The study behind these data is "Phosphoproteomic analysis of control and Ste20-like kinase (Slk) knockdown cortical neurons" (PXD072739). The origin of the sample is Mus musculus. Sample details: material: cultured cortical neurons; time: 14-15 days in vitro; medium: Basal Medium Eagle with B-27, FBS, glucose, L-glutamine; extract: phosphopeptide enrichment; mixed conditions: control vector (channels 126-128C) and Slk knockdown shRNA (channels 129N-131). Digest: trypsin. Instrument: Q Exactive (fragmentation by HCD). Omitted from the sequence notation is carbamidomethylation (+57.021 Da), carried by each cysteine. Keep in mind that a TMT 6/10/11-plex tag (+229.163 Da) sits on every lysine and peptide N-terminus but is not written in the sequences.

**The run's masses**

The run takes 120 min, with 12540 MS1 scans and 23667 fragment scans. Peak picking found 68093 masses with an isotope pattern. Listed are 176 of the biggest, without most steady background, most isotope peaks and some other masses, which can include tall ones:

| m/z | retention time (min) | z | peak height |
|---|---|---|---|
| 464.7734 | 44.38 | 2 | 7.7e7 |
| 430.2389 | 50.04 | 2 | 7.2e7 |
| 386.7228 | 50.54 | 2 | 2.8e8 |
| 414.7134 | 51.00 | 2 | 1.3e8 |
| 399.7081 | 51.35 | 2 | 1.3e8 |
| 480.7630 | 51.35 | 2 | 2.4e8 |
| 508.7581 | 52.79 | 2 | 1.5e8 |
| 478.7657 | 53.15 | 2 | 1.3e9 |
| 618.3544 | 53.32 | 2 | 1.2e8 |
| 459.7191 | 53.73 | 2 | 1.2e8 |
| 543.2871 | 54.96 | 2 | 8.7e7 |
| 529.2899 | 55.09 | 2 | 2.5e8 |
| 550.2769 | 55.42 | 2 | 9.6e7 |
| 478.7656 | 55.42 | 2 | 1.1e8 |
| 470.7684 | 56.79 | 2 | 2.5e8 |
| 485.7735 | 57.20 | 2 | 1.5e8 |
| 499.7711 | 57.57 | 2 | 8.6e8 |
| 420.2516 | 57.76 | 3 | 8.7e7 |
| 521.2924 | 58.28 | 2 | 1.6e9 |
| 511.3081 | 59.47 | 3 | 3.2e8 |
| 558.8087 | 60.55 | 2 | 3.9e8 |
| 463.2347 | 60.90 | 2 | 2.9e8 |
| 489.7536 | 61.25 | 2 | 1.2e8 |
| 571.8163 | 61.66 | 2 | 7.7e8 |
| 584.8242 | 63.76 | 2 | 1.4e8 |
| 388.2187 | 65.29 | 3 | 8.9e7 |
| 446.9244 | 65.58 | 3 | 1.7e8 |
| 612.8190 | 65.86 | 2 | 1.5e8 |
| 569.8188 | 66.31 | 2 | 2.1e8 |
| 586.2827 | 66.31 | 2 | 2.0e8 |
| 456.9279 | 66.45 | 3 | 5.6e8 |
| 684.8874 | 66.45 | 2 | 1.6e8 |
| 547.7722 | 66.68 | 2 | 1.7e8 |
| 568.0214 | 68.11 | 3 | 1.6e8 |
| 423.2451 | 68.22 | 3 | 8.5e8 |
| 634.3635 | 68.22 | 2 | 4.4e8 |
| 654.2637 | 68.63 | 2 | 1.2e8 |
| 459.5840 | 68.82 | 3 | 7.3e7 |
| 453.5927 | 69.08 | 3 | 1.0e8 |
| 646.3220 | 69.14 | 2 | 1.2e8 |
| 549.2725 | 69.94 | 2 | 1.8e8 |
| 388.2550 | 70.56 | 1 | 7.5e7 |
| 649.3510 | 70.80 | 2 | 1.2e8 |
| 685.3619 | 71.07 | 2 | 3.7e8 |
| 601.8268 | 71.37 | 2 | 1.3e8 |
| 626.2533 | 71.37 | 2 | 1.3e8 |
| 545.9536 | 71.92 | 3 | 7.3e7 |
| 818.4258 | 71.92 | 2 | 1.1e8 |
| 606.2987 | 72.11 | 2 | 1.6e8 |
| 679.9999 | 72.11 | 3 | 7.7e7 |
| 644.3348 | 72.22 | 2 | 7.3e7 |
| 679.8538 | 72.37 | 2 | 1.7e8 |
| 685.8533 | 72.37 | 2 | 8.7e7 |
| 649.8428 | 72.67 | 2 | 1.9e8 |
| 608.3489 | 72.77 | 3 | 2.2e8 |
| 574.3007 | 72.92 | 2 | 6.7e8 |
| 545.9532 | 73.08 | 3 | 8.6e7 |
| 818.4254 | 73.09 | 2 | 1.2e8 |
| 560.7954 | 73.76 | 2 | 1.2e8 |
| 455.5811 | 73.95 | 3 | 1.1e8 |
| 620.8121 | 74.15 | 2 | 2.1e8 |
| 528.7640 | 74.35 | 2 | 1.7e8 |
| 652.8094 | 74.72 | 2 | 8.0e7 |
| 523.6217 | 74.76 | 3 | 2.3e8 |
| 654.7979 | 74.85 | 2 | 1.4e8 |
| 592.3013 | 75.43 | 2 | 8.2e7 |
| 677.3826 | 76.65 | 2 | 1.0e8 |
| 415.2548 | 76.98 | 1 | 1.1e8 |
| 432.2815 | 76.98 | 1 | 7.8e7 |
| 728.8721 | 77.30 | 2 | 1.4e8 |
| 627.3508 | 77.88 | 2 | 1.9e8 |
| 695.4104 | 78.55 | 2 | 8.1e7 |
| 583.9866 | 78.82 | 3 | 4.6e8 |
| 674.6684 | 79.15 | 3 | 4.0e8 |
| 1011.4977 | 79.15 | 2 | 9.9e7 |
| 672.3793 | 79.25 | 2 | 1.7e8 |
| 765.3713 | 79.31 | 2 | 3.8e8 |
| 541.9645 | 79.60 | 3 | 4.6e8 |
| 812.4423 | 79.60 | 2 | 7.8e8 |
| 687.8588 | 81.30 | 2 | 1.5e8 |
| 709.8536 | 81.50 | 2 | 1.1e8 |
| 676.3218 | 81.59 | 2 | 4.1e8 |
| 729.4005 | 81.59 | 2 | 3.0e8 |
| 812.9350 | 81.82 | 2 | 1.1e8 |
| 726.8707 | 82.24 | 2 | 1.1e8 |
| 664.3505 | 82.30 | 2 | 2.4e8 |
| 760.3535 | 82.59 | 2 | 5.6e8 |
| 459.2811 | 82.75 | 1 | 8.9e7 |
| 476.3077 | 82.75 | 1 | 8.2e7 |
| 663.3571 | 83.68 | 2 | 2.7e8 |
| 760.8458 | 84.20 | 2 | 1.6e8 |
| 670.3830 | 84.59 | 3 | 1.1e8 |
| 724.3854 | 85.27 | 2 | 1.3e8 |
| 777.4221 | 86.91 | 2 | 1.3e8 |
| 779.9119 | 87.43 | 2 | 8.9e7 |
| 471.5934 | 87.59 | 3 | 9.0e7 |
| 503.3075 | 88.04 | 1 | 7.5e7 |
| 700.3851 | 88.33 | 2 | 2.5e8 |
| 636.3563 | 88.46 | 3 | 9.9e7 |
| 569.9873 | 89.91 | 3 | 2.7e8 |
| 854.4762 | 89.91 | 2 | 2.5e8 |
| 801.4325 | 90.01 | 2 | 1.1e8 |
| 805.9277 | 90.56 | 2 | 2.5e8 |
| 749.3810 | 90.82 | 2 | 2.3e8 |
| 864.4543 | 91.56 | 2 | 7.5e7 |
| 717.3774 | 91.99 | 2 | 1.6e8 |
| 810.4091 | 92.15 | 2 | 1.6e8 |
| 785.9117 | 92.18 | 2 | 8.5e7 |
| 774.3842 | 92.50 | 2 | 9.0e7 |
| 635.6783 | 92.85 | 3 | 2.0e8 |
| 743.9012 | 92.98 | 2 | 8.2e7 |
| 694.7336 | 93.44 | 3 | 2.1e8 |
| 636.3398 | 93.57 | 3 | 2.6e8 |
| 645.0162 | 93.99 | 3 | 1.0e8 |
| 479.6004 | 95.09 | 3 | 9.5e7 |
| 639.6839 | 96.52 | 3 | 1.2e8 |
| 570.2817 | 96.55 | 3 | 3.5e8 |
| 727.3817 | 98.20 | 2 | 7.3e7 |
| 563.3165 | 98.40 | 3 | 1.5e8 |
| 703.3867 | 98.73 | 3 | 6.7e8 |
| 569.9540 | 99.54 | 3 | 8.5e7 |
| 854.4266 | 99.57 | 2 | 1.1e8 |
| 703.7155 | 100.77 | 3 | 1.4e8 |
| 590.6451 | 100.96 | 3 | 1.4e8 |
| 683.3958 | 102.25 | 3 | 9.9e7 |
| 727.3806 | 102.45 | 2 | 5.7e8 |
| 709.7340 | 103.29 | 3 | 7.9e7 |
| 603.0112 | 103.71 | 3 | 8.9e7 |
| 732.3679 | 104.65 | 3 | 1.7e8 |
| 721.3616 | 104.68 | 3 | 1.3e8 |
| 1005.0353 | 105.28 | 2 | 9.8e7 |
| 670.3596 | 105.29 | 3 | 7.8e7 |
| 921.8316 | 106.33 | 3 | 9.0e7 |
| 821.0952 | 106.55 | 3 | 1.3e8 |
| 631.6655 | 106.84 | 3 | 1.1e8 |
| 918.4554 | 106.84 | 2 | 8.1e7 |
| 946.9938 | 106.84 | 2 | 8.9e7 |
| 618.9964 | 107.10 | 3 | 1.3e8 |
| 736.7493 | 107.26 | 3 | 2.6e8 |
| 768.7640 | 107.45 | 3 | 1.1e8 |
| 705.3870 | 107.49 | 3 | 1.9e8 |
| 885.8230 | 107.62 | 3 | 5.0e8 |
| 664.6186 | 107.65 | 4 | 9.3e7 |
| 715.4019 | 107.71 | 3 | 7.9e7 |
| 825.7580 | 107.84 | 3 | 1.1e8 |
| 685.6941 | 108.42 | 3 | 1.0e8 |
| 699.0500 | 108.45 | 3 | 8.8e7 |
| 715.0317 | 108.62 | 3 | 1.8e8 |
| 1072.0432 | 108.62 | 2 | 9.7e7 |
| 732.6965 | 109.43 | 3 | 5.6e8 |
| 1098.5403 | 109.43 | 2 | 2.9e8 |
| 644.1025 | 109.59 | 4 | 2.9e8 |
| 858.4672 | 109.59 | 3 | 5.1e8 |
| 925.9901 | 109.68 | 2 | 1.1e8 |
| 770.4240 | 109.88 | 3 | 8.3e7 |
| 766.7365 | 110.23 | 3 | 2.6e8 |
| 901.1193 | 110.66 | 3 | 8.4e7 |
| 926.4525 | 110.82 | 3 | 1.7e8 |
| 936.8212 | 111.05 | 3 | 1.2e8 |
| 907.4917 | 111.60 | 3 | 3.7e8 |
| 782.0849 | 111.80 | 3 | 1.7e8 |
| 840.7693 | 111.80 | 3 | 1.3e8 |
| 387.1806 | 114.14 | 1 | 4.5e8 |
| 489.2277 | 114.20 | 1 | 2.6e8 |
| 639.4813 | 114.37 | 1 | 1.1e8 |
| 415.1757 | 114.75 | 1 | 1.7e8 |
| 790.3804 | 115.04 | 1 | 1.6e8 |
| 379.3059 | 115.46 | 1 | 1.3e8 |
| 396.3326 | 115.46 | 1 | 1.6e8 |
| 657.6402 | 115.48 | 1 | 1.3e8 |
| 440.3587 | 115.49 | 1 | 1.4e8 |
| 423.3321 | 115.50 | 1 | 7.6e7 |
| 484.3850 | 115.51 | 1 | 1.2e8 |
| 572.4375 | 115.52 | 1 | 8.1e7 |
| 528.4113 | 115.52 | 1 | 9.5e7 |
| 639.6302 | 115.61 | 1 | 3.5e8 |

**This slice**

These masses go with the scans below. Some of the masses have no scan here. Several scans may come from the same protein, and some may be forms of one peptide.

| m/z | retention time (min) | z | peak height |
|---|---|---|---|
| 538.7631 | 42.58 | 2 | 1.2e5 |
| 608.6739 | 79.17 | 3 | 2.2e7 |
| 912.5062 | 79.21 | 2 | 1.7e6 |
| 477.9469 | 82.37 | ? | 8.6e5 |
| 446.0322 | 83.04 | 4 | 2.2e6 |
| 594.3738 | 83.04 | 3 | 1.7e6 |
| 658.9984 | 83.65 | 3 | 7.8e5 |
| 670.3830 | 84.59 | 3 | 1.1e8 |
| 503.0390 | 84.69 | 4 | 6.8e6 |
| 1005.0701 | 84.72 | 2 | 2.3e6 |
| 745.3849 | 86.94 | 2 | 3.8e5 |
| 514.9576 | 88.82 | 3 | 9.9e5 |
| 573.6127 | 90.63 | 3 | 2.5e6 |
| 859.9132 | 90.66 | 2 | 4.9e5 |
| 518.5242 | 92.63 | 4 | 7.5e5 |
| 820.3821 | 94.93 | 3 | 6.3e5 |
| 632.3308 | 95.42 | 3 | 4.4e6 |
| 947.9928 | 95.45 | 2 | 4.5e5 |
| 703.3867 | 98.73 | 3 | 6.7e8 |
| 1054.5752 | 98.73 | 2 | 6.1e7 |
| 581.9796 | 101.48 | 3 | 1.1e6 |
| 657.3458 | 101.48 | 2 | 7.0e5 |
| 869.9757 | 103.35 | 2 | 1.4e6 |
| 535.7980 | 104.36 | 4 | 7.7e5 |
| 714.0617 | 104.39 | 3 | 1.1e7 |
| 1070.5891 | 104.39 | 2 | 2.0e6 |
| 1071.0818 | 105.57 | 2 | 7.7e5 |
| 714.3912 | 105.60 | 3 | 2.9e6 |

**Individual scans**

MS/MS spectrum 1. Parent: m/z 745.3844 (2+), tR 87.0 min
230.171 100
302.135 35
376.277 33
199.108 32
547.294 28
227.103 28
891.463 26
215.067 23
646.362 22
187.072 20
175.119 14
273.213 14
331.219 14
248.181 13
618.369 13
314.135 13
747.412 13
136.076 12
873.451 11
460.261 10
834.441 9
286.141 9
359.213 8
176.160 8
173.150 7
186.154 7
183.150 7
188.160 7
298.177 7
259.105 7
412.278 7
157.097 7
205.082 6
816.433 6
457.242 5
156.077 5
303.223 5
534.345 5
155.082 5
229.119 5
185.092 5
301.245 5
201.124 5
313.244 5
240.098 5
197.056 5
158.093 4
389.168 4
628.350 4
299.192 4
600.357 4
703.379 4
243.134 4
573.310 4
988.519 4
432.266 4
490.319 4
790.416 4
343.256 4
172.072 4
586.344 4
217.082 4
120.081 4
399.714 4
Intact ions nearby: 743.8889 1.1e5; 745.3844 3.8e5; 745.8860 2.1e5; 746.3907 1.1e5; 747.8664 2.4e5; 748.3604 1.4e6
First choice: TESVTSGPLSPEG - almost certain
Source protein: Beta-adducin (Add2, Q9QYB8)
Annotated peaks: 187.072 (y2-H2O+); 205.082 (y2+); 230.171 (tag ion); 298.177 (int. PLS); 302.135 (y3+); 303.223 (a1+); 314.135 (int. SPE); 331.219 (b1+); 389.168 (y4+); 432.266 (a2+); 460.261 (b2+); 547.294 (b3+); 618.369 (a4+); 628.350 (b4-H2O+); 646.362 (b4+); 747.412 (b5+); 816.433 (b6-H2O+); 834.441 (b6+); 873.451 (b7-H2O+); 891.463 (b7+); 988.519 (b8+)

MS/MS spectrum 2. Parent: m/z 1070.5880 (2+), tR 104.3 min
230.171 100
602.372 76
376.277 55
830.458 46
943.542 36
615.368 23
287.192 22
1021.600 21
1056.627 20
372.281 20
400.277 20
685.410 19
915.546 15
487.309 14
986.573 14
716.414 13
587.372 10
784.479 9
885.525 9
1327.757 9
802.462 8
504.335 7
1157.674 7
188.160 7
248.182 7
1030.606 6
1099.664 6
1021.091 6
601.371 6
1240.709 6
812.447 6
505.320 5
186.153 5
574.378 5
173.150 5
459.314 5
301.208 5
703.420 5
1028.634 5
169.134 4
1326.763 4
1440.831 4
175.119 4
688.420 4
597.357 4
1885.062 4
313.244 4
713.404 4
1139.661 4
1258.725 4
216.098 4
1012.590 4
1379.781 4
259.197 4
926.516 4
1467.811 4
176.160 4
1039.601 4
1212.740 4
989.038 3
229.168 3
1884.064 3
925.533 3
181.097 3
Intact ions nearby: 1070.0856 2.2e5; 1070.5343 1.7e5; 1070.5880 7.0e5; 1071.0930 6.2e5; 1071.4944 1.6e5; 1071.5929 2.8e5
First choice: GISQTNLITTVT[+79.9663]PEK - highly likely
Source protein: Band 4.1-like protein 3 (Epb41l3, Q9WV92)
Annotated peaks: 216.098 (int. SQ); 230.171 (tag ion); 259.197 (a1+); 287.192 (b1+); 372.281 (a2+); 376.277 (y1+); 400.277 (b2+); 459.314 (a3+); 487.309 (b3+); 505.320 (y2+); 587.372 (a4+); 597.357 (b4-H2O+); 602.372 (y3+); 615.368 (b4+); 685.410 (y4-H3PO4+); 688.420 (a5+); 716.414 (b5+); 784.479 (y5-H3PO4+); 802.462 (a6+); 812.447 (b6-H2O+); 830.458 (b6+); 885.525 (y6-H3PO4+); 915.546 (a7+); 925.533 (b7-H2O+); 926.516 (b7-NH3+); 943.542 (b7+); 986.573 (y7-H3PO4+); 1021.600 (precursor-H3PO4++); 1028.634 (a8+); 1039.601 (b8-NH3+); 1056.627 (b8+); 1099.664 (y8-H3PO4+); 1139.661 (b9-H2O+); 1157.674 (b9+); 1212.740 (y9-H3PO4+); 1240.709 (b10-H2O+); 1258.725 (b10+); 1440.831 (b12-H3PO4+)

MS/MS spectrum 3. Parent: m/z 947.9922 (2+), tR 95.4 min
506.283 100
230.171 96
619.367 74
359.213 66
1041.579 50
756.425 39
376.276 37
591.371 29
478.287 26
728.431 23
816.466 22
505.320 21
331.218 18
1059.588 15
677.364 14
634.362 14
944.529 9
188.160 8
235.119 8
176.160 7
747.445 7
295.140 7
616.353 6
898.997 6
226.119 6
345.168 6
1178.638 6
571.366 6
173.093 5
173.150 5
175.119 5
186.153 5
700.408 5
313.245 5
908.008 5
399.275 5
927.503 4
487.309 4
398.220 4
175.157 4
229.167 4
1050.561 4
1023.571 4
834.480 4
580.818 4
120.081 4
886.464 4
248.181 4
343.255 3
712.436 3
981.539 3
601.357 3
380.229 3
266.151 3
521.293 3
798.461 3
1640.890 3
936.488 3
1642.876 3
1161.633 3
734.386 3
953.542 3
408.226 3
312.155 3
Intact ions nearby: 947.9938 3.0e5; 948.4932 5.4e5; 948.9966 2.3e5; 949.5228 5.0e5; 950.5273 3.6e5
First choice: EFIHPQS[+79.9663]IEEK - almost certain
Source protein: Arginyl-tRNA--protein transferase 1 (Ate1, Q9Z2A5)
Annotated peaks: 120.081 (F immonium); 226.119 (int. PQ); 230.171 (tag ion); 235.119 (int. HP); 331.218 (a1+); 359.213 (b1+); 376.276 (y1+); 398.220 (int. FIH); 478.287 (a2+); 487.309 (y2-H2O+); 505.320 (y2+); 506.283 (b2+); 521.293 (y7-H3PO4++); 591.371 (a3+); 601.357 (b3-H2O+); 616.353 (y3-H2O+); 619.367 (b3+); 634.362 (y3+); 728.431 (a4+); 747.445 (y4+); 756.425 (b4+); 816.466 (y5-H3PO4+); 898.997 (precursor-H3PO4++); 944.529 (y6-H3PO4+); 953.542 (a6+); 981.539 (b6+); 1041.579 (y7-H3PO4+); 1050.561 (b7-H3PO4+); 1178.638 (y8-H3PO4+)

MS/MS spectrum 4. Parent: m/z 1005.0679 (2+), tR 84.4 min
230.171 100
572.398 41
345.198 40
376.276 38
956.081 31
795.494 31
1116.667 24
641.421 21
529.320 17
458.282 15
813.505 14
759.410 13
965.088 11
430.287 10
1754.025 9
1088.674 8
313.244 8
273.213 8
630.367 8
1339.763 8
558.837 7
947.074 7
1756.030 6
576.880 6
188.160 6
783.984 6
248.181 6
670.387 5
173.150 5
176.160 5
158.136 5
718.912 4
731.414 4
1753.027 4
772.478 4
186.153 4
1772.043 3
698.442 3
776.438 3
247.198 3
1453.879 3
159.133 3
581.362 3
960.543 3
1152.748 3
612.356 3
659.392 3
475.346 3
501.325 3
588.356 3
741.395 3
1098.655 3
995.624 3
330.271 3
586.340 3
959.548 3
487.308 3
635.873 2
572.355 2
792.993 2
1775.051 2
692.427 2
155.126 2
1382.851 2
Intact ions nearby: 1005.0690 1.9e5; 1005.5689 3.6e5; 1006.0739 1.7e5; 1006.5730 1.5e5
First choice: DIATEKPGS[+79.9663]PVK - almost certain
Source protein: Beta-adducin (Add2, Q9QYB8)
Annotated peaks: 230.171 (tag ion); 345.198 (b1+); 376.276 (y1+); 430.287 (a2+); 458.282 (b2+); 475.346 (y2+); 487.308 (int. EK); 501.325 (a3+); 529.320 (b3+); 558.837 (b6++); 572.398 (y3+); 576.880 (y7-H3PO4++); 588.356 (int. TEK); 612.356 (b4-H2O+); 630.367 (b4+); 635.873 (b8++); 641.421 (y4-H3PO4+); 659.392 (int. ATEK); 670.387 (b9-H3PO4++); 698.442 (y5-H3PO4+); 718.912 (b10-H3PO4++); 731.414 (a5+); 741.395 (b5-H2O+); 759.410 (b5+); 776.438 (y10++); 783.984 (y11-H3PO4++); 795.494 (y6-H3PO4+); 956.081 (precursor-H3PO4++); 1088.674 (a6+); 1098.655 (b6-H2O+); 1116.667 (b6+); 1152.748 (y7-H3PO4+); 1339.763 (b9-H3PO4+); 1382.851 (y9-H3PO4+); 1453.879 (y10-H3PO4+)

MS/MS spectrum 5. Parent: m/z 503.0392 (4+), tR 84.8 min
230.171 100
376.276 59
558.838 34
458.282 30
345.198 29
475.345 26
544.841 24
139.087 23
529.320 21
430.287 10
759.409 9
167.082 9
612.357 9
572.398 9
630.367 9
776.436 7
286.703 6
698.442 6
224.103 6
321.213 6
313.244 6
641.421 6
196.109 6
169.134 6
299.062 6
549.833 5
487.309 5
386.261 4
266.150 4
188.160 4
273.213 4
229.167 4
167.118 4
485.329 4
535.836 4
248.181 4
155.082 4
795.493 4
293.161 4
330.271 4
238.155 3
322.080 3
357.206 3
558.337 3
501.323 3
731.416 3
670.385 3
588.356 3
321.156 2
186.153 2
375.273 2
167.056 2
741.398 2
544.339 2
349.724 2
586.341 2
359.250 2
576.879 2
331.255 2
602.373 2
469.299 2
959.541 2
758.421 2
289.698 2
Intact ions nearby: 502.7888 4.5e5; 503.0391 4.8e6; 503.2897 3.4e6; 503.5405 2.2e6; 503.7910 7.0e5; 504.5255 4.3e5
Same neutral mass as scan 4, at another charge and at about the same time. The peaks in common include that scan's b3+, b4+, b5+, b6++, y1+, y2+, y3+ and y10++.
First choice: DIATEKPGS[+79.9663]PVK - almost certain
Source protein: Beta-adducin (Add2, Q9QYB8)
Annotated peaks: 155.082 (int. PG); 230.171 (tag ion); 286.703 (y3++); 321.213 (y4-H3PO4++); 322.080 (int. PGS[+79.9663]); 345.198 (b1+); 349.724 (y5-H3PO4++); 359.250 (y1-NH3+); 376.276 (y1+); 430.287 (a2+); 458.282 (b2+); 469.299 (int. EK-H2O); 475.345 (y2+); 487.309 (int. EK); 501.323 (a3+); 529.320 (b3+); 549.833 (b6-H2O++); 558.838 (b6++); 572.398 (y3+); 576.879 (y7-H3PO4++); 588.356 (int. TEK); 602.373 (a4+); 612.357 (b4-H2O+); 630.367 (b4+); 641.421 (y4-H3PO4+); 670.385 (b9-H3PO4++); 698.442 (y5-H3PO4+); 731.416 (a5+); 741.398 (b5-H2O+); 759.409 (b5+); 776.436 (y10++); 795.493 (y6-H3PO4+)

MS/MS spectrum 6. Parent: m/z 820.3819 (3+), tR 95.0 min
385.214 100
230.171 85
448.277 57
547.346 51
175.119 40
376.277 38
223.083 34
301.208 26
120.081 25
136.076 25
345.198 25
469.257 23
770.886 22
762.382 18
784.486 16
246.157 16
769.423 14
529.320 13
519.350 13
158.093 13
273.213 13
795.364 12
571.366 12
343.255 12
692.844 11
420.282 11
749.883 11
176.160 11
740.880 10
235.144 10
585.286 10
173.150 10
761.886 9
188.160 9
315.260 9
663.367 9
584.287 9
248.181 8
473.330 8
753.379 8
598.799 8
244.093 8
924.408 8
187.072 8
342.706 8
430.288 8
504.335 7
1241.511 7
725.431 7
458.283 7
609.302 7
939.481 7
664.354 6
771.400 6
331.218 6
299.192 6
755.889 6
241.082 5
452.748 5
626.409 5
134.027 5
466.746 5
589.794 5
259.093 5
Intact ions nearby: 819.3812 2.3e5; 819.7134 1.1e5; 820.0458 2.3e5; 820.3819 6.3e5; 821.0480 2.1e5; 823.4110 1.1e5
First choice: unidentified

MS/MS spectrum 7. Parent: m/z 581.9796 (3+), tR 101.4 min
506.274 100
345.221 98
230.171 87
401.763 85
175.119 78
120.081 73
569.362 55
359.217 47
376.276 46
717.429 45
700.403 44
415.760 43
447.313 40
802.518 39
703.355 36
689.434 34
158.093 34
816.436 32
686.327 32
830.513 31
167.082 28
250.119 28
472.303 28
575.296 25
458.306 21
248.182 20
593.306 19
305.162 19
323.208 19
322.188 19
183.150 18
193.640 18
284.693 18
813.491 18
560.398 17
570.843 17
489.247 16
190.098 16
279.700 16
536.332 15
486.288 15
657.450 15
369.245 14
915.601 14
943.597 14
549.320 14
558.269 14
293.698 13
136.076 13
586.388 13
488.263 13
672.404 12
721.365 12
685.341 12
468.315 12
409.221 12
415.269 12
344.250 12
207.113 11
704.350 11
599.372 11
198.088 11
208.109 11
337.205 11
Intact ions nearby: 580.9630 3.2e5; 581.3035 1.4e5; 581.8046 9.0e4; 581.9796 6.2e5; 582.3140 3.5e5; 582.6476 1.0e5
First choice: RVTMILQS[+79.9663]PSFR - almost certain
Source protein: Beta-adducin (Add2, Q9QYB8)
Annotated peaks: 120.081 (F immonium); 158.093 (y1-NH3+); 175.119 (y1+); 193.640 (b1++); 230.171 (tag ion); 284.693 (b3-H2O++); 293.698 (b3++); 305.162 (y2-NH3+); 322.188 (y2+); 359.217 (b4++); 409.221 (y3+); 415.760 (b5++); 468.315 (b2-NH3+); 472.303 (b6++); 488.263 (y4-H2O+); 489.247 (y4-NH3+); 506.274 (y4+); 536.332 (b7++); 549.320 (precursor-H3PO4+++); 569.362 (b3-NH3+); 570.843 (b8-H3PO4++); 575.296 (y5-H3PO4+); 586.388 (b3+); 689.434 (a4+); 700.403 (b4-NH3+); 703.355 (y6-H3PO4+); 717.429 (b4+); 802.518 (a5+); 813.491 (b5-NH3+); 816.436 (y7-H3PO4+); 830.513 (b5+); 915.601 (a6+); 943.597 (b6+)

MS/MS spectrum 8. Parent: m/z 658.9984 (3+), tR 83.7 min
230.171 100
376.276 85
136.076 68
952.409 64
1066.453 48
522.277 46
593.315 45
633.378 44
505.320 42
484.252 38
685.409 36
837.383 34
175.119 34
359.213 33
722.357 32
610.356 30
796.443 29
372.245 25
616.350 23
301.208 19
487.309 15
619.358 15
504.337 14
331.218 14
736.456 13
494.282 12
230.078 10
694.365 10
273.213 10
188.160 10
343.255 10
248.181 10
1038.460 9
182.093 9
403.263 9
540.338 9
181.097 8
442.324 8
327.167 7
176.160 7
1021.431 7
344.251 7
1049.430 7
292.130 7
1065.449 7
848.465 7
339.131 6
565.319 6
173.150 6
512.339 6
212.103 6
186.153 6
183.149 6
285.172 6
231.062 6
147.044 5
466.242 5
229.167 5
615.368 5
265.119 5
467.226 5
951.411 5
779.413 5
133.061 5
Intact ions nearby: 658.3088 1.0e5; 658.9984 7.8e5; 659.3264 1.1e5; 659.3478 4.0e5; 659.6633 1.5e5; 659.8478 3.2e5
First choice: EYAEDDNIYQQ[+0.9840]K - highly likely; alternatively EYAEDDNIYQ[+0.9840]QK - less likely
Source protein: Ubiquitin thioesterase OTUB1 (Otub1, Q7TQI3)
Annotated peaks for the leading candidate: 136.076 (Y immonium); 230.078 (int. DN); 230.171 (tag ion); 231.062 (int. DD); 292.130 (int. YQ); 331.218 (a1+); 359.213 (b1+); 376.276 (y1+); 487.309 (y2-H2O+); 494.282 (a2+); 505.320 (y2+); 522.277 (b2+); 565.319 (a3+); 593.315 (b3+); 615.368 (y3-H2O+); 616.350 (y3-NH3+); 633.378 (y3+); 694.365 (a4+); 722.357 (b4+); 779.413 (y4-NH3+); 796.443 (y4+); 837.383 (b5+); 952.409 (b6+); 1038.460 (a7+); 1049.430 (b7-NH3+); 1066.453 (b7+)

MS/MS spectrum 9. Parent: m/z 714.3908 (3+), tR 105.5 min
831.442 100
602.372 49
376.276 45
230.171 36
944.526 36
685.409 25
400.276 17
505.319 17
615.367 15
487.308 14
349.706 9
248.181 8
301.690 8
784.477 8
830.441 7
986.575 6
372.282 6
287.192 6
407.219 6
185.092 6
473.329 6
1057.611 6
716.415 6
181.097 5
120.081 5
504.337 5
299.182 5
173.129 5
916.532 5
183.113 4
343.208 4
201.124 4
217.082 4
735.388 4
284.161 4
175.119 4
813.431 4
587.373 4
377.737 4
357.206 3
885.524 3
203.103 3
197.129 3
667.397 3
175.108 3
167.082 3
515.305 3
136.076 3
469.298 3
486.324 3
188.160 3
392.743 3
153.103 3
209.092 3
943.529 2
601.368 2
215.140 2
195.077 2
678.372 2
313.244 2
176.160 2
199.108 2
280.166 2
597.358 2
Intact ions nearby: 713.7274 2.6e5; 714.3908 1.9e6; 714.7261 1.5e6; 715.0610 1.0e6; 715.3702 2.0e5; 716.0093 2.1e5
Against scan 2, the neutral mass is about 0.99 Da heavier. Recurring here: that scan's b1+, b2+, b3+, b4+, b5+, y1+, y2+ and y3+. Shifted by that mass: scan 2's b6+ to 831.442, b7+ to 944.526, b8+ to 1057.611.
First choice: GISQTN[+0.9840]LIT[+79.9663]TVTPEK - highly likely
Source protein: Band 4.1-like protein 3 (Epb41l3, Q9WV92)
Annotated peaks: 173.129 (int. IS-CO); 181.097 (int. TP-H2O); 183.113 (int. IS-H2O); 199.108 (int. TP); 201.124 (int. IS); 217.082 (int. TN[+0.9840]); 230.171 (tag ion); 287.192 (b1+); 301.690 (y3++); 343.208 (y4-H2O++); 372.282 (a2+); 376.276 (y1+); 392.743 (y5-H2O++); 400.276 (b2+); 469.298 (b3-H2O+); 487.308 (b3+); 505.319 (y2+); 587.373 (a4+); 597.358 (b4-H2O+); 602.372 (y3+); 615.367 (b4+); 685.409 (y4-H2O+); 716.415 (b5+); 784.477 (y5-H2O+); 813.431 (b6-H2O+); 831.442 (b6+); 885.524 (y6-H2O+); 916.532 (a7+); 944.526 (b7+); 986.575 (y7-H3PO4+); 1057.611 (b8+)

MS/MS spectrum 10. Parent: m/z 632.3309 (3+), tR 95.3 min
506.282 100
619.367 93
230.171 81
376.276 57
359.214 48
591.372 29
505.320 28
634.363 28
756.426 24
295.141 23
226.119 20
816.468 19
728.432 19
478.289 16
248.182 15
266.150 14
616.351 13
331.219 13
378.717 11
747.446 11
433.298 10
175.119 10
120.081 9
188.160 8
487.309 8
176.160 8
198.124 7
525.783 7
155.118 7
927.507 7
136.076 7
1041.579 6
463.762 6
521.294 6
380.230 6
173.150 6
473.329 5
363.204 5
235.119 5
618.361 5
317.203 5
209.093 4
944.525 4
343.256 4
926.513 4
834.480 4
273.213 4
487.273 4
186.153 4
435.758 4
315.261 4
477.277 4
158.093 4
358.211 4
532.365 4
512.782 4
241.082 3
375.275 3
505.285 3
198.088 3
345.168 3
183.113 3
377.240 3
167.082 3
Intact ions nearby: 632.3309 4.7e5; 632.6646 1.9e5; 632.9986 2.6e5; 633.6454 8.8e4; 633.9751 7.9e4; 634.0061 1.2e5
The same neutral mass as scan 3, at another charge and at about the same time. Recurring here: scan 3's b1+, b2+, b3+, b4+, y1+, y2+, y3+ and y4+.
First choice: EFIHPQS[+79.9663]IEEK - almost certain
Source protein: Arginyl-tRNA--protein transferase 1 (Ate1, Q9Z2A5)
Annotated peaks: 120.081 (F immonium); 198.124 (int. PQ-CO); 226.119 (int. PQ); 230.171 (tag ion); 235.119 (int. HP); 331.219 (a1+); 359.214 (b1+); 376.276 (y1+); 378.717 (b4++); 478.289 (a2+); 487.309 (y2-H2O+); 505.320 (y2+); 506.282 (b2+); 521.294 (y7-H3PO4++); 525.783 (b7-H3PO4++); 591.372 (a3+); 616.351 (y3-H2O+); 619.367 (b3+); 634.363 (y3+); 728.432 (a4+); 747.446 (y4+); 756.426 (b4+); 816.468 (y5-H3PO4+); 944.525 (y6-H3PO4+); 1041.579 (y7-H3PO4+)

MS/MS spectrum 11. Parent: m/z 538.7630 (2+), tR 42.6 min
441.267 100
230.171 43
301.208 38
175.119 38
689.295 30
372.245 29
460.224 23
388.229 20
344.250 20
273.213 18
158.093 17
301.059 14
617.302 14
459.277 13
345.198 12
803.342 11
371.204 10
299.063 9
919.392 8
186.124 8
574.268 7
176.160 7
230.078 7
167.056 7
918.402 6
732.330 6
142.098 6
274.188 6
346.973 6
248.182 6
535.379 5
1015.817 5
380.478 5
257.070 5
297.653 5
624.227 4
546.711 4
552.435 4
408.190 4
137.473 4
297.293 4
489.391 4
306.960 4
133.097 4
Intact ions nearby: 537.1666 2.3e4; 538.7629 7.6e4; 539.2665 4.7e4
First choice: DDNDNVR - almost certain
Source protein: OTU domain-containing protein 7B (Otud7b, B2RUR8)
Annotated peaks: 158.093 (y1-NH3+); 175.119 (y1+); 230.171 (tag ion); 274.188 (y2+); 345.198 (b1+); 371.204 (y3-NH3+); 388.229 (y3+); 460.224 (b2+); 574.268 (b3+); 617.302 (y5+); 689.295 (b4+); 732.330 (y6+); 803.342 (b5+)

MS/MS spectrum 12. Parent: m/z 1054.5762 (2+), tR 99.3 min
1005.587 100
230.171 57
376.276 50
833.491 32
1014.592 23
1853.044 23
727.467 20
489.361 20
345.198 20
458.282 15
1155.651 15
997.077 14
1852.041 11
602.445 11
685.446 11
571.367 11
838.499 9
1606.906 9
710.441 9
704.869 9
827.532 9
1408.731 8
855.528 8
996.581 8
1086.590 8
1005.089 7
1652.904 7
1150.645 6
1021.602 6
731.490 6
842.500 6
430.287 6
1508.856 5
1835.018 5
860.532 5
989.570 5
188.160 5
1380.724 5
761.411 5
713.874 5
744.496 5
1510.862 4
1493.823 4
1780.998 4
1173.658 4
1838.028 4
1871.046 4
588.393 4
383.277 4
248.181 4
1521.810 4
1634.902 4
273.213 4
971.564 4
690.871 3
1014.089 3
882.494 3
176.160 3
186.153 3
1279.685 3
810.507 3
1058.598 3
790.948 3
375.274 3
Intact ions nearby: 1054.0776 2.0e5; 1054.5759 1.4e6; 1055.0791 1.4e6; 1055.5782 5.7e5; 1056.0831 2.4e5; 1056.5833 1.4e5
First choice: DIIRQPS[+79.9663]EEEIIK - almost certain
Source protein: Astrocytic phosphoprotein PEA-15 (Pea15, Q62048)
Annotated peaks: 230.171 (tag ion); 345.198 (b1+); 376.276 (y1+); 383.277 (int. IIR); 430.287 (a2+); 458.282 (b2+); 489.361 (y2+); 571.367 (b3+); 602.445 (y3+); 704.869 (b10-H3PO4++); 710.441 (b4-NH3+); 727.467 (b4+); 731.490 (y4+); 761.411 (b11-H3PO4++); 827.532 (a5+); 833.491 (y12-H3PO4++); 838.499 (b5-NH3+); 855.528 (b5+); 860.532 (y5+); 971.564 (y6-H2O+); 989.570 (y6+); 1005.587 (precursor-H3PO4++); 1021.602 (b7-H3PO4+); 1058.598 (y7-H3PO4+); 1150.645 (b8-H3PO4+); 1155.651 (y8-H3PO4+); 1279.685 (b9-H3PO4+); 1408.731 (b10-H3PO4+); 1521.810 (b11-H3PO4+); 1634.902 (b12-H3PO4+)

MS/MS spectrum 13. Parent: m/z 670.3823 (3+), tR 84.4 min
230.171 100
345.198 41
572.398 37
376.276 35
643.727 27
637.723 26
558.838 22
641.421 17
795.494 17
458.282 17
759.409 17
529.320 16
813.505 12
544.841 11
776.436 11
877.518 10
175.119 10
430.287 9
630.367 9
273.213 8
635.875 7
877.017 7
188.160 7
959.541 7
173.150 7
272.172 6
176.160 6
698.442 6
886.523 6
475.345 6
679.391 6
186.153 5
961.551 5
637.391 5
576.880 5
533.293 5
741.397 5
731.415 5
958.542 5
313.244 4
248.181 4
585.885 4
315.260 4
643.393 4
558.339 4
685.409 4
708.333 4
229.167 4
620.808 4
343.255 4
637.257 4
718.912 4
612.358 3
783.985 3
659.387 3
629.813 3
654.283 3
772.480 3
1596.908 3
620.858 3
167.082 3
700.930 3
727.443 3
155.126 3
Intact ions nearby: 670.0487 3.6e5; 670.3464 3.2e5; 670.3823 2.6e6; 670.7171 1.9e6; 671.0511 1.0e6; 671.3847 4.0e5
The same neutral mass as scan 5, in a different charge state and at about the same time. Recurring here: scan 5's b3+, b4+, b5+, b6++, y1+, y2+, y3+ and y10++.
First choice: DIATEKPGS[+79.9663]PVK - almost certain
Source protein: Beta-adducin (Add2, Q9QYB8)
Annotated peaks: 230.171 (tag ion); 345.198 (b1+); 376.276 (y1+); 430.287 (a2+); 458.282 (b2+); 475.345 (y2+); 529.320 (b3+); 558.838 (b6++); 572.398 (y3+); 576.880 (y7-H3PO4++); 612.358 (b4-H2O+); 630.367 (b4+); 635.875 (b8++); 637.723 (precursor-H3PO4+++); 641.421 (y4-H3PO4+); 685.409 (int. TEKP); 698.442 (y5-H3PO4+); 718.912 (b10-H3PO4++); 727.443 (y10-H3PO4++); 731.415 (a5+); 741.397 (b5-H2O+); 759.409 (b5+); 776.436 (y10++); 783.985 (y11-H3PO4++); 795.494 (y6-H3PO4+)

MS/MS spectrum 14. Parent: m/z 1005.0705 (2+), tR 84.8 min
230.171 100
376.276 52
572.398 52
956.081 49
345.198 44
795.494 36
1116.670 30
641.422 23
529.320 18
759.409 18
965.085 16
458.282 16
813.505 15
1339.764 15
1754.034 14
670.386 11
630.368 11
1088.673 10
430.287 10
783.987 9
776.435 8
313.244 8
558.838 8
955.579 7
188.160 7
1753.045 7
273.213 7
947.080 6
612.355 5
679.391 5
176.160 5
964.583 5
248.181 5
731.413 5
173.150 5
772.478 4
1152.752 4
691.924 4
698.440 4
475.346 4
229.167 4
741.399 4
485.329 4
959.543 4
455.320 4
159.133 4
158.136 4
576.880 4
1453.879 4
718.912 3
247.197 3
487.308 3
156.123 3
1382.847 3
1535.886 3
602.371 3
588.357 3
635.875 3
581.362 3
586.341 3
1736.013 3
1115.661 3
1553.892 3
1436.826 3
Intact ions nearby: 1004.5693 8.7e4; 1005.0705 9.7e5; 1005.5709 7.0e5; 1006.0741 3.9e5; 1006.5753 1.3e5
The same neutral mass as scan 5, in a different charge state and at about the same time. Recurring here: scan 5's b3+, b4+, b5+, b6++, y1+, y2+, y3+ and y10++.
First choice: DIATEKPGS[+79.9663]PVK - almost certain
Source protein: Beta-adducin (Add2, Q9QYB8)
Annotated peaks: 230.171 (tag ion); 345.198 (b1+); 376.276 (y1+); 430.287 (a2+); 455.320 (int. KP); 458.282 (b2+); 475.346 (y2+); 487.308 (int. EK); 529.320 (b3+); 558.838 (b6++); 572.398 (y3+); 576.880 (y7-H3PO4++); 588.357 (int. TEK); 602.371 (a4+); 612.355 (b4-H2O+); 630.368 (b4+); 635.875 (b8++); 641.422 (y4-H3PO4+); 670.386 (b9-H3PO4++); 691.924 (y9-H3PO4++); 698.440 (y5-H3PO4+); 718.912 (b10-H3PO4++); 731.413 (a5+); 741.399 (b5-H2O+); 759.409 (b5+); 776.435 (y10++); 783.987 (y11-H3PO4++); 795.494 (y6-H3PO4+); 956.081 (precursor-H3PO4++); 1088.673 (a6+); 1116.670 (b6+); 1152.752 (y7-H3PO4+); 1339.764 (b9-H3PO4+); 1382.847 (y9-H3PO4+); 1436.826 (b10-H3PO4+); 1453.879 (y10-H3PO4+); 1535.886 (b11-H3PO4+)

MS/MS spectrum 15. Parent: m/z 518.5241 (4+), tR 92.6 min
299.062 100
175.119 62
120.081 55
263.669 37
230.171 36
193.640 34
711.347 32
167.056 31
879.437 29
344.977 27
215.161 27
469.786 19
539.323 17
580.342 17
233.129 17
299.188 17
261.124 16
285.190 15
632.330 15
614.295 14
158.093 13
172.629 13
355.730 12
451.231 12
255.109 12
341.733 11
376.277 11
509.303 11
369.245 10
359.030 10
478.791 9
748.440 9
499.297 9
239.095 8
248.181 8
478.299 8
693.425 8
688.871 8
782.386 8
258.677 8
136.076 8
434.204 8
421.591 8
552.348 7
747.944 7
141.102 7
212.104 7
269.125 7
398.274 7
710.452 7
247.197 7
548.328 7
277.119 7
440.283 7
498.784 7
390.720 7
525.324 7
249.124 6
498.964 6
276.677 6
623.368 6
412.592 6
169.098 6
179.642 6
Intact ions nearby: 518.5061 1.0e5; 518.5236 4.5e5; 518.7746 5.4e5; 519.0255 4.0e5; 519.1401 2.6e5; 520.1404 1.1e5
First choice: RAS[+79.9663]ALIDRPAPYFER - almost certain
Source protein: Band 4.1-like protein 3 (Epb41l3, Q9WV92)
Annotated peaks: 120.081 (F immonium); 136.076 (Y immonium); 141.102 (int. PA-CO); 158.093 (y1-NH3+); 169.098 (int. PA); 175.119 (y1+); 193.640 (b1++); 230.171 (tag ion); 233.129 (int. PY-CO); 249.124 (int. FE-CO); 261.124 (int. PY); 263.669 (b3-H3PO4++); 277.119 (int. FE); 299.188 (b4-H3PO4++); 355.730 (b5-H3PO4++); 434.204 (y3-NH3+); 440.283 (b2-NH3+); 451.231 (y3+); 469.786 (b7-H3PO4++); 614.295 (y4+); 632.330 (y10++); 688.871 (y11++); 710.452 (b5-H3PO4+); 711.347 (y5+); 782.386 (y6+); 879.437 (y7+)

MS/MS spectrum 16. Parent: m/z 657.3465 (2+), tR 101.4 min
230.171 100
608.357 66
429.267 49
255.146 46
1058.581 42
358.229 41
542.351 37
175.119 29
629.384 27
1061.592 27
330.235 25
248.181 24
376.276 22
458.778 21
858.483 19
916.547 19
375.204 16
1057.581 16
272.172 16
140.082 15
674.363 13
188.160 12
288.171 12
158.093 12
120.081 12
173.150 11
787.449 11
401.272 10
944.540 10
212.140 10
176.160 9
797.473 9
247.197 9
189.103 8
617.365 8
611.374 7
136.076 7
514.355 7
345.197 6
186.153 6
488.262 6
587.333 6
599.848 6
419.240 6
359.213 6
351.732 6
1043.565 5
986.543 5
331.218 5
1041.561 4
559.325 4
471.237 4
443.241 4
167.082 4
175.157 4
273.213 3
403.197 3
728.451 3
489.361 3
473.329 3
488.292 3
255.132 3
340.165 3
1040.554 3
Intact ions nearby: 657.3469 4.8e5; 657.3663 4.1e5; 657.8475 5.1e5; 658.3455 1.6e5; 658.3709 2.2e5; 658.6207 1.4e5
First choice: QAISVS[+79.9663]FPR - almost certain
Source protein: Proton-associated sugar transporter A (Slc45a1, Q8BIV7)
Annotated peaks: 120.081 (F immonium); 158.093 (y1-NH3+); 175.119 (y1+); 230.171 (tag ion); 255.146 (y2-NH3+); 272.172 (y2+); 330.235 (a1+); 358.229 (b1+); 401.272 (a2+); 419.240 (y3+); 429.267 (b2+); 488.262 (y4-H3PO4+); 514.355 (a3+); 542.351 (b3+); 587.333 (y5-H3PO4+); 608.357 (precursor-H3PO4++); 611.374 (b4-H2O+); 629.384 (b4+); 674.363 (y6-H3PO4+); 728.451 (b5+); 787.449 (y7-H3PO4+); 797.473 (b6-H3PO4+); 858.483 (y8-H3PO4+); 944.540 (b7-H3PO4+)

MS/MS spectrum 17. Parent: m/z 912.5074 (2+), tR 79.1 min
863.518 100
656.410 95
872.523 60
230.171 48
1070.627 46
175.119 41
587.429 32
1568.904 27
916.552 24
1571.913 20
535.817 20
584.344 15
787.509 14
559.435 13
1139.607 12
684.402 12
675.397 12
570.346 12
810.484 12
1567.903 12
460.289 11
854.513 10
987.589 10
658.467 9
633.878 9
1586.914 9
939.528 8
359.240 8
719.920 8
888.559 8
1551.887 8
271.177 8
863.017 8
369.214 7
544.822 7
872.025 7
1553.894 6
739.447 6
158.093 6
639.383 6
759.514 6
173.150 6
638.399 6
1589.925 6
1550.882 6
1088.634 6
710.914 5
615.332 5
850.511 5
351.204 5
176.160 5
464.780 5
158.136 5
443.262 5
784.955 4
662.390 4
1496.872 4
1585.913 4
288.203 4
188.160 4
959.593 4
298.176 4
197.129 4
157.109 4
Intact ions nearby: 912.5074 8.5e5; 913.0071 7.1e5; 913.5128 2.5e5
First choice: KAEEAT[+79.9663]PVTALR - almost certain
Source protein: Band 4.1-like protein 3 (Epb41l3, Q9WV92)
Annotated peaks: 157.109 (y1-H2O+); 158.093 (y1-NH3+); 175.119 (y1+); 197.129 (int. PV); 230.171 (tag ion); 271.177 (y2-NH3+); 288.203 (y2+); 298.176 (int. PVT); 359.240 (y3+); 369.214 (int. PVTA); 443.262 (y4-NH3+); 460.289 (y4+); 535.817 (b6-H3PO4++); 559.435 (a1+); 584.344 (b7-H3PO4++); 587.429 (b1+); 633.878 (b8-H3PO4++); 638.399 (y6-H2O+); 639.383 (y6-NH3+); 656.410 (y6+); 658.467 (b2+); 684.402 (b9-H3PO4++); 719.920 (b10-H3PO4++); 739.447 (y7-H3PO4+); 759.514 (a3+); 787.509 (b3+); 810.484 (y8-H3PO4+); 863.518 (precursor-H3PO4++); 888.559 (a4+); 916.552 (b4+); 939.528 (y9-H3PO4+); 959.593 (a5+); 987.589 (b5+); 1070.627 (b6-H3PO4+); 1139.607 (y11-H3PO4+)

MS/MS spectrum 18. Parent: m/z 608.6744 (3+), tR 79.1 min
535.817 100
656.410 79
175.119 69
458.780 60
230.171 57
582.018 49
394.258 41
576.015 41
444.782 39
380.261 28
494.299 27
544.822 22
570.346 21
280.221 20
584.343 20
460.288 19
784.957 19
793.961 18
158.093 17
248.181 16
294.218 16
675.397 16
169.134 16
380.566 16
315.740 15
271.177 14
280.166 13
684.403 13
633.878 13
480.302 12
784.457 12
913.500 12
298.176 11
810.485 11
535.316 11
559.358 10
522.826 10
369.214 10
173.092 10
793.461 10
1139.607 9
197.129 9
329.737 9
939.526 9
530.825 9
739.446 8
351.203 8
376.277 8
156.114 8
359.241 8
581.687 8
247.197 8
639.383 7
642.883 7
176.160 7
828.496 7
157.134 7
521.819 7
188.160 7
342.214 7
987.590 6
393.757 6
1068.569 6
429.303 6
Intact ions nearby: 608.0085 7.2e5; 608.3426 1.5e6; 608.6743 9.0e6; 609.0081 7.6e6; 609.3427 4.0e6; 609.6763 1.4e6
Same neutral mass as scan 17, in a different charge state and at about the same time. The peaks in common include scan 17's b5+, y1+, y3+, y4+ and y6+.
First choice: KAEEAT[+79.9663]PVTALR - almost certain
Source protein: Band 4.1-like protein 3 (Epb41l3, Q9WV92)
Annotated peaks: 158.093 (y1-NH3+); 169.134 (int. PV-CO); 173.092 (int. TA); 175.119 (y1+); 197.129 (int. PV); 230.171 (tag ion); 271.177 (y2-NH3+); 280.166 (int. PVT-H2O); 294.218 (b1++); 298.176 (int. PVT); 329.737 (b2++); 342.214 (y3-NH3+); 359.241 (y3+); 369.214 (int. PVTA); 394.258 (b3++); 458.780 (b4++); 460.288 (y4+); 494.299 (b5++); 535.817 (b6-H3PO4++); 559.358 (y5+); 576.015 (precursor-H3PO4+++); 584.343 (b7-H3PO4++); 633.878 (b8-H3PO4++); 639.383 (y6-NH3+); 656.410 (y6+); 684.403 (b9-H3PO4++); 739.446 (y7-H3PO4+); 810.485 (y8-H3PO4+); 939.526 (y9-H3PO4+); 987.590 (b5+); 1068.569 (y10-H3PO4+); 1139.607 (y11-H3PO4+)

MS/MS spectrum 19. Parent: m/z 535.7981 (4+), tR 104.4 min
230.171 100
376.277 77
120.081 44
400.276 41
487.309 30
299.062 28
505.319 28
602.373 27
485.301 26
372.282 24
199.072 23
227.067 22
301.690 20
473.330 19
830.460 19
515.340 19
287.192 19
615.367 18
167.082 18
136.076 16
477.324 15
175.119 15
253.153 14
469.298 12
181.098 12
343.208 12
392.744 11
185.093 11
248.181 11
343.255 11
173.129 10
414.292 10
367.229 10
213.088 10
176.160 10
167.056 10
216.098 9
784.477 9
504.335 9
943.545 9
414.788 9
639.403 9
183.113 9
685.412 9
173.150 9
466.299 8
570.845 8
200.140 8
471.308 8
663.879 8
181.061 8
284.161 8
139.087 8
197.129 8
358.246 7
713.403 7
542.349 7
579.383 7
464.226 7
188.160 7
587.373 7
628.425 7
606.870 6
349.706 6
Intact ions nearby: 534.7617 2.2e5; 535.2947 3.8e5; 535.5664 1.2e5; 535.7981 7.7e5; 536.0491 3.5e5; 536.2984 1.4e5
Same neutral mass as scan 2, in a different charge state and at about the same time. The peaks in common include scan 2's b2+, b3+, b4+, b6+, b7+, y1+, y2+ and y3+.
First choice: GISQTNLITTVT[+79.9663]PEK - almost certain
Source protein: Band 4.1-like protein 3 (Epb41l3, Q9WV92)
Annotated peaks: 230.171 (tag ion); 287.192 (b1+); 301.690 (y3++); 343.208 (y4-H3PO4++); 372.282 (a2+); 376.277 (y1+); 392.744 (y5-H3PO4++); 400.276 (b2+); 469.298 (b3-H2O+); 487.309 (b3+); 505.319 (y2+); 587.373 (a4+); 602.373 (y3+); 606.870 (y9-H3PO4++); 615.367 (b4+); 685.412 (y4-H3PO4+); 784.477 (y5-H3PO4+); 830.460 (b6+); 943.545 (b7+)

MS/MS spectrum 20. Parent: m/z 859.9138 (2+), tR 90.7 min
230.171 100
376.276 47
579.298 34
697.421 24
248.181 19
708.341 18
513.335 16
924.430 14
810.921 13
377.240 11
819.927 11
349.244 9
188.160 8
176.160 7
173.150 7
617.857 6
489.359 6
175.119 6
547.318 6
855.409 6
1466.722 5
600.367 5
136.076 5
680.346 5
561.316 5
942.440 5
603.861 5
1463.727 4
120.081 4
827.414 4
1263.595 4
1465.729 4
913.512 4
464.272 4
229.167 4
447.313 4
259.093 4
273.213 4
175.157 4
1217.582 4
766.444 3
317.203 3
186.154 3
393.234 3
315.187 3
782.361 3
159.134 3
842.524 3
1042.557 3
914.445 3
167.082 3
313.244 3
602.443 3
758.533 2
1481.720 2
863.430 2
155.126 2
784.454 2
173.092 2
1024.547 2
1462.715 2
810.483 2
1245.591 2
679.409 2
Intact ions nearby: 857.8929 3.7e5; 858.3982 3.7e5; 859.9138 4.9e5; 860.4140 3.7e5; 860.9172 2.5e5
First choice: FSDEFS[+79.9663]PSHK - almost certain
Source protein: ATP-dependent RNA helicase DDX50 (Ddx50, Q99MJ9)
Annotated peaks: 120.081 (F immonium); 230.171 (tag ion); 349.244 (a1+); 376.276 (y1+); 377.240 (b1+); 464.272 (b2+); 513.335 (y2+); 579.298 (b3+); 600.367 (y3+); 679.409 (y4-H2O+); 680.346 (a4+); 697.421 (y4+); 708.341 (b4+); 766.444 (y5-H3PO4+); 810.921 (precursor-H3PO4++); 827.414 (a5+); 855.409 (b5+); 913.512 (y6-H3PO4+); 924.430 (b6-H3PO4+); 1042.557 (y7-H3PO4+)

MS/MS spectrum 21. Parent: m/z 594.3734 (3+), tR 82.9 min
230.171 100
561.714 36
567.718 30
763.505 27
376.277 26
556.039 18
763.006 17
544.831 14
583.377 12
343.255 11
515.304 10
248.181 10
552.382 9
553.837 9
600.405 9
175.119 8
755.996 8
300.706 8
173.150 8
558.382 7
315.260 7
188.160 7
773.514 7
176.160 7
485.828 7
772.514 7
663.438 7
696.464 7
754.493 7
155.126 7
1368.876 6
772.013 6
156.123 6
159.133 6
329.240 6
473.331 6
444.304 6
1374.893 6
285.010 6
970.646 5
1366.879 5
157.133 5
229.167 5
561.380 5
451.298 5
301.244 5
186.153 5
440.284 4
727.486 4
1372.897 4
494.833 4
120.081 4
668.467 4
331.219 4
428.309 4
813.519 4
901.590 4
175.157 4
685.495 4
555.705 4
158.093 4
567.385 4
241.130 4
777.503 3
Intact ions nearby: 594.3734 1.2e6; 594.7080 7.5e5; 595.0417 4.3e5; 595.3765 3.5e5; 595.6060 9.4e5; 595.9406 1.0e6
First choice: LTRIPS[+79.9663]AKK - almost certain
Source protein: Astrocytic phosphoprotein PEA-15 (Pea15, Q62048)
Annotated peaks: 230.171 (tag ion); 300.706 (b3++); 315.260 (a1+); 343.255 (b1+); 376.277 (y1+); 440.284 (b6-H3PO4++); 444.304 (b2+); 485.828 (y5-H3PO4++); 561.714 (precursor-H3PO4+++); 583.377 (b3-NH3+); 600.405 (b3+); 696.464 (b4-NH3+); 970.646 (y5-H3PO4+)

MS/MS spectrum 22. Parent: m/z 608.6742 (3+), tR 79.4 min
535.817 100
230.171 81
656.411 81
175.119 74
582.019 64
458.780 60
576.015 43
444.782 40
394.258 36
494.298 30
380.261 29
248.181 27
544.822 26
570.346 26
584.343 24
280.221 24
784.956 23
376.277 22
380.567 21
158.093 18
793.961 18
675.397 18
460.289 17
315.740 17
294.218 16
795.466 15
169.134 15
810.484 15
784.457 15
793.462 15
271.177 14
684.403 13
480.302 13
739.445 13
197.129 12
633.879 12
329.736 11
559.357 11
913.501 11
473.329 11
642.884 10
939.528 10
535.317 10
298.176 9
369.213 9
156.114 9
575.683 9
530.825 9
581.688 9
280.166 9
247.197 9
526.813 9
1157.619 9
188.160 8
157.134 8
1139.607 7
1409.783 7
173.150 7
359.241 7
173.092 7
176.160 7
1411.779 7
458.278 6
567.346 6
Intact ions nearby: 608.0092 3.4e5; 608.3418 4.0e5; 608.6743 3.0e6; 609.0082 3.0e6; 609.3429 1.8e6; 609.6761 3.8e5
Same neutral mass as scan 17, at another charge and at about the same time. The peaks in common include that scan's y1+, y3+, y4+ and y6+.
First choice: KAEEAT[+79.9663]PVTALR - almost certain
Source protein: Band 4.1-like protein 3 (Epb41l3, Q9WV92)
Annotated peaks: 158.093 (y1-NH3+); 169.134 (int. PV-CO); 173.092 (int. TA); 175.119 (y1+); 197.129 (int. PV); 230.171 (tag ion); 271.177 (y2-NH3+); 280.166 (int. PVT-H2O); 294.218 (b1++); 298.176 (int. PVT); 329.736 (b2++); 359.241 (y3+); 369.213 (int. PVTA); 394.258 (b3++); 458.780 (b4++); 460.289 (y4+); 494.298 (b5++); 535.817 (b6-H3PO4++); 559.357 (y5+); 576.015 (precursor-H3PO4+++); 584.343 (b7-H3PO4++); 633.879 (b8-H3PO4++); 656.411 (y6+); 684.403 (b9-H3PO4++); 739.445 (y7-H3PO4+); 810.484 (y8-H3PO4+); 939.528 (y9-H3PO4+); 1139.607 (y11-H3PO4+)

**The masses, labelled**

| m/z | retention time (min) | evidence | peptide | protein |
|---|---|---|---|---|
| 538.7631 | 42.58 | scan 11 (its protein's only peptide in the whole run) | DDNDNVR | Otud7b (rests on one peptide) |
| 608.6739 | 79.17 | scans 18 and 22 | KAEEAT[+79.9663]PVTALR | Epb41l3 |
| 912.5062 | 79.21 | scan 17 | KAEEAT[+79.9663]PVTALR | Epb41l3 |
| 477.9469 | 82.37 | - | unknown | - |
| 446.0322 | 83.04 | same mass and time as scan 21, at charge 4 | LTRIPS[+79.9663]AKK | Pea15 |
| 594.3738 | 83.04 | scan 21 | LTRIPS[+79.9663]AKK | Pea15 |
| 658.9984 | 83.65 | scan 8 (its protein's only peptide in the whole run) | EYAEDDNIYQQ[+0.9840]K (site uncertain) | Otub1 (rests on one peptide) |
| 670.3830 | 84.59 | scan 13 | DIATEKPGS[+79.9663]PVK | Add2 |
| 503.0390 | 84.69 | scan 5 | DIATEKPGS[+79.9663]PVK | Add2 |
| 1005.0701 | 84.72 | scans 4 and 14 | DIATEKPGS[+79.9663]PVK | Add2 |
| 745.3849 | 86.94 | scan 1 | TESVTSGPLSPEG | Add2 |
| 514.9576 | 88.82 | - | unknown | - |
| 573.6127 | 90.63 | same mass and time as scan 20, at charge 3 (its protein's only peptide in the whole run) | FSDEFS[+79.9663]PSHK | Ddx50 (rests on one peptide) |
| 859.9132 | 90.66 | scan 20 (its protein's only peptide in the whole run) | FSDEFS[+79.9663]PSHK | Ddx50 (rests on one peptide) |
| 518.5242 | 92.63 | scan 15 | RAS[+79.9663]ALIDRPAPYFER | Epb41l3 |
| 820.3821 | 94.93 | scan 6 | unknown | - |
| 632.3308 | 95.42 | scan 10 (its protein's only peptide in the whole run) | EFIHPQS[+79.9663]IEEK | Ate1 (rests on one peptide) |
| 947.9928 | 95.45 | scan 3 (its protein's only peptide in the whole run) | EFIHPQS[+79.9663]IEEK | Ate1 (rests on one peptide) |
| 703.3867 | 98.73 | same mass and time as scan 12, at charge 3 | DIIRQPS[+79.9663]EEEIIK | Pea15 |
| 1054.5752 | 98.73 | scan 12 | DIIRQPS[+79.9663]EEEIIK | Pea15 |
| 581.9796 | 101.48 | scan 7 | RVTMILQS[+79.9663]PSFR | Add2 |
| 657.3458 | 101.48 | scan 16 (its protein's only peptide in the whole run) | QAISVS[+79.9663]FPR | Slc45a1 (rests on one peptide) |
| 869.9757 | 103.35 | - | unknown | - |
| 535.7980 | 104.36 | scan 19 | GISQTNLITTVT[+79.9663]PEK | Epb41l3 |
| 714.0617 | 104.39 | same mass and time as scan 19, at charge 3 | GISQTNLITTVT[+79.9663]PEK | Epb41l3 |
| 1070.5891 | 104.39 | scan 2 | GISQTNLITTVT[+79.9663]PEK | Epb41l3 |
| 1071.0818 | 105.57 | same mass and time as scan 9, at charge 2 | GISQTN[+0.9840]LIT[+79.9663]TVTPEK | Epb41l3 |
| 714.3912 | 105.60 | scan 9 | GISQTN[+0.9840]LIT[+79.9663]TVTPEK | Epb41l3 |

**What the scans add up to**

- Scans 1, 4, 5, 7, 13 and 14: 3 peptides of Beta-adducin (Add2, Q9QYB8). These scans cover residues 53-64, 586-597 and 683-695 of its 725 residues.
- Scans 2, 9, 15, 17, 18, 19 and 22: 3 peptides of Band 4.1-like protein 3 (Epb41l3, Q9WV92). These scans cover residues 426-440, 484-498 and 513-524 of its 929 residues.
- Scans 12 and 21: 2 peptides of Astrocytic phosphoprotein PEA-15 (Pea15, Q62048). These scans cover residues 99-107 and 110-122 of its 130 residues.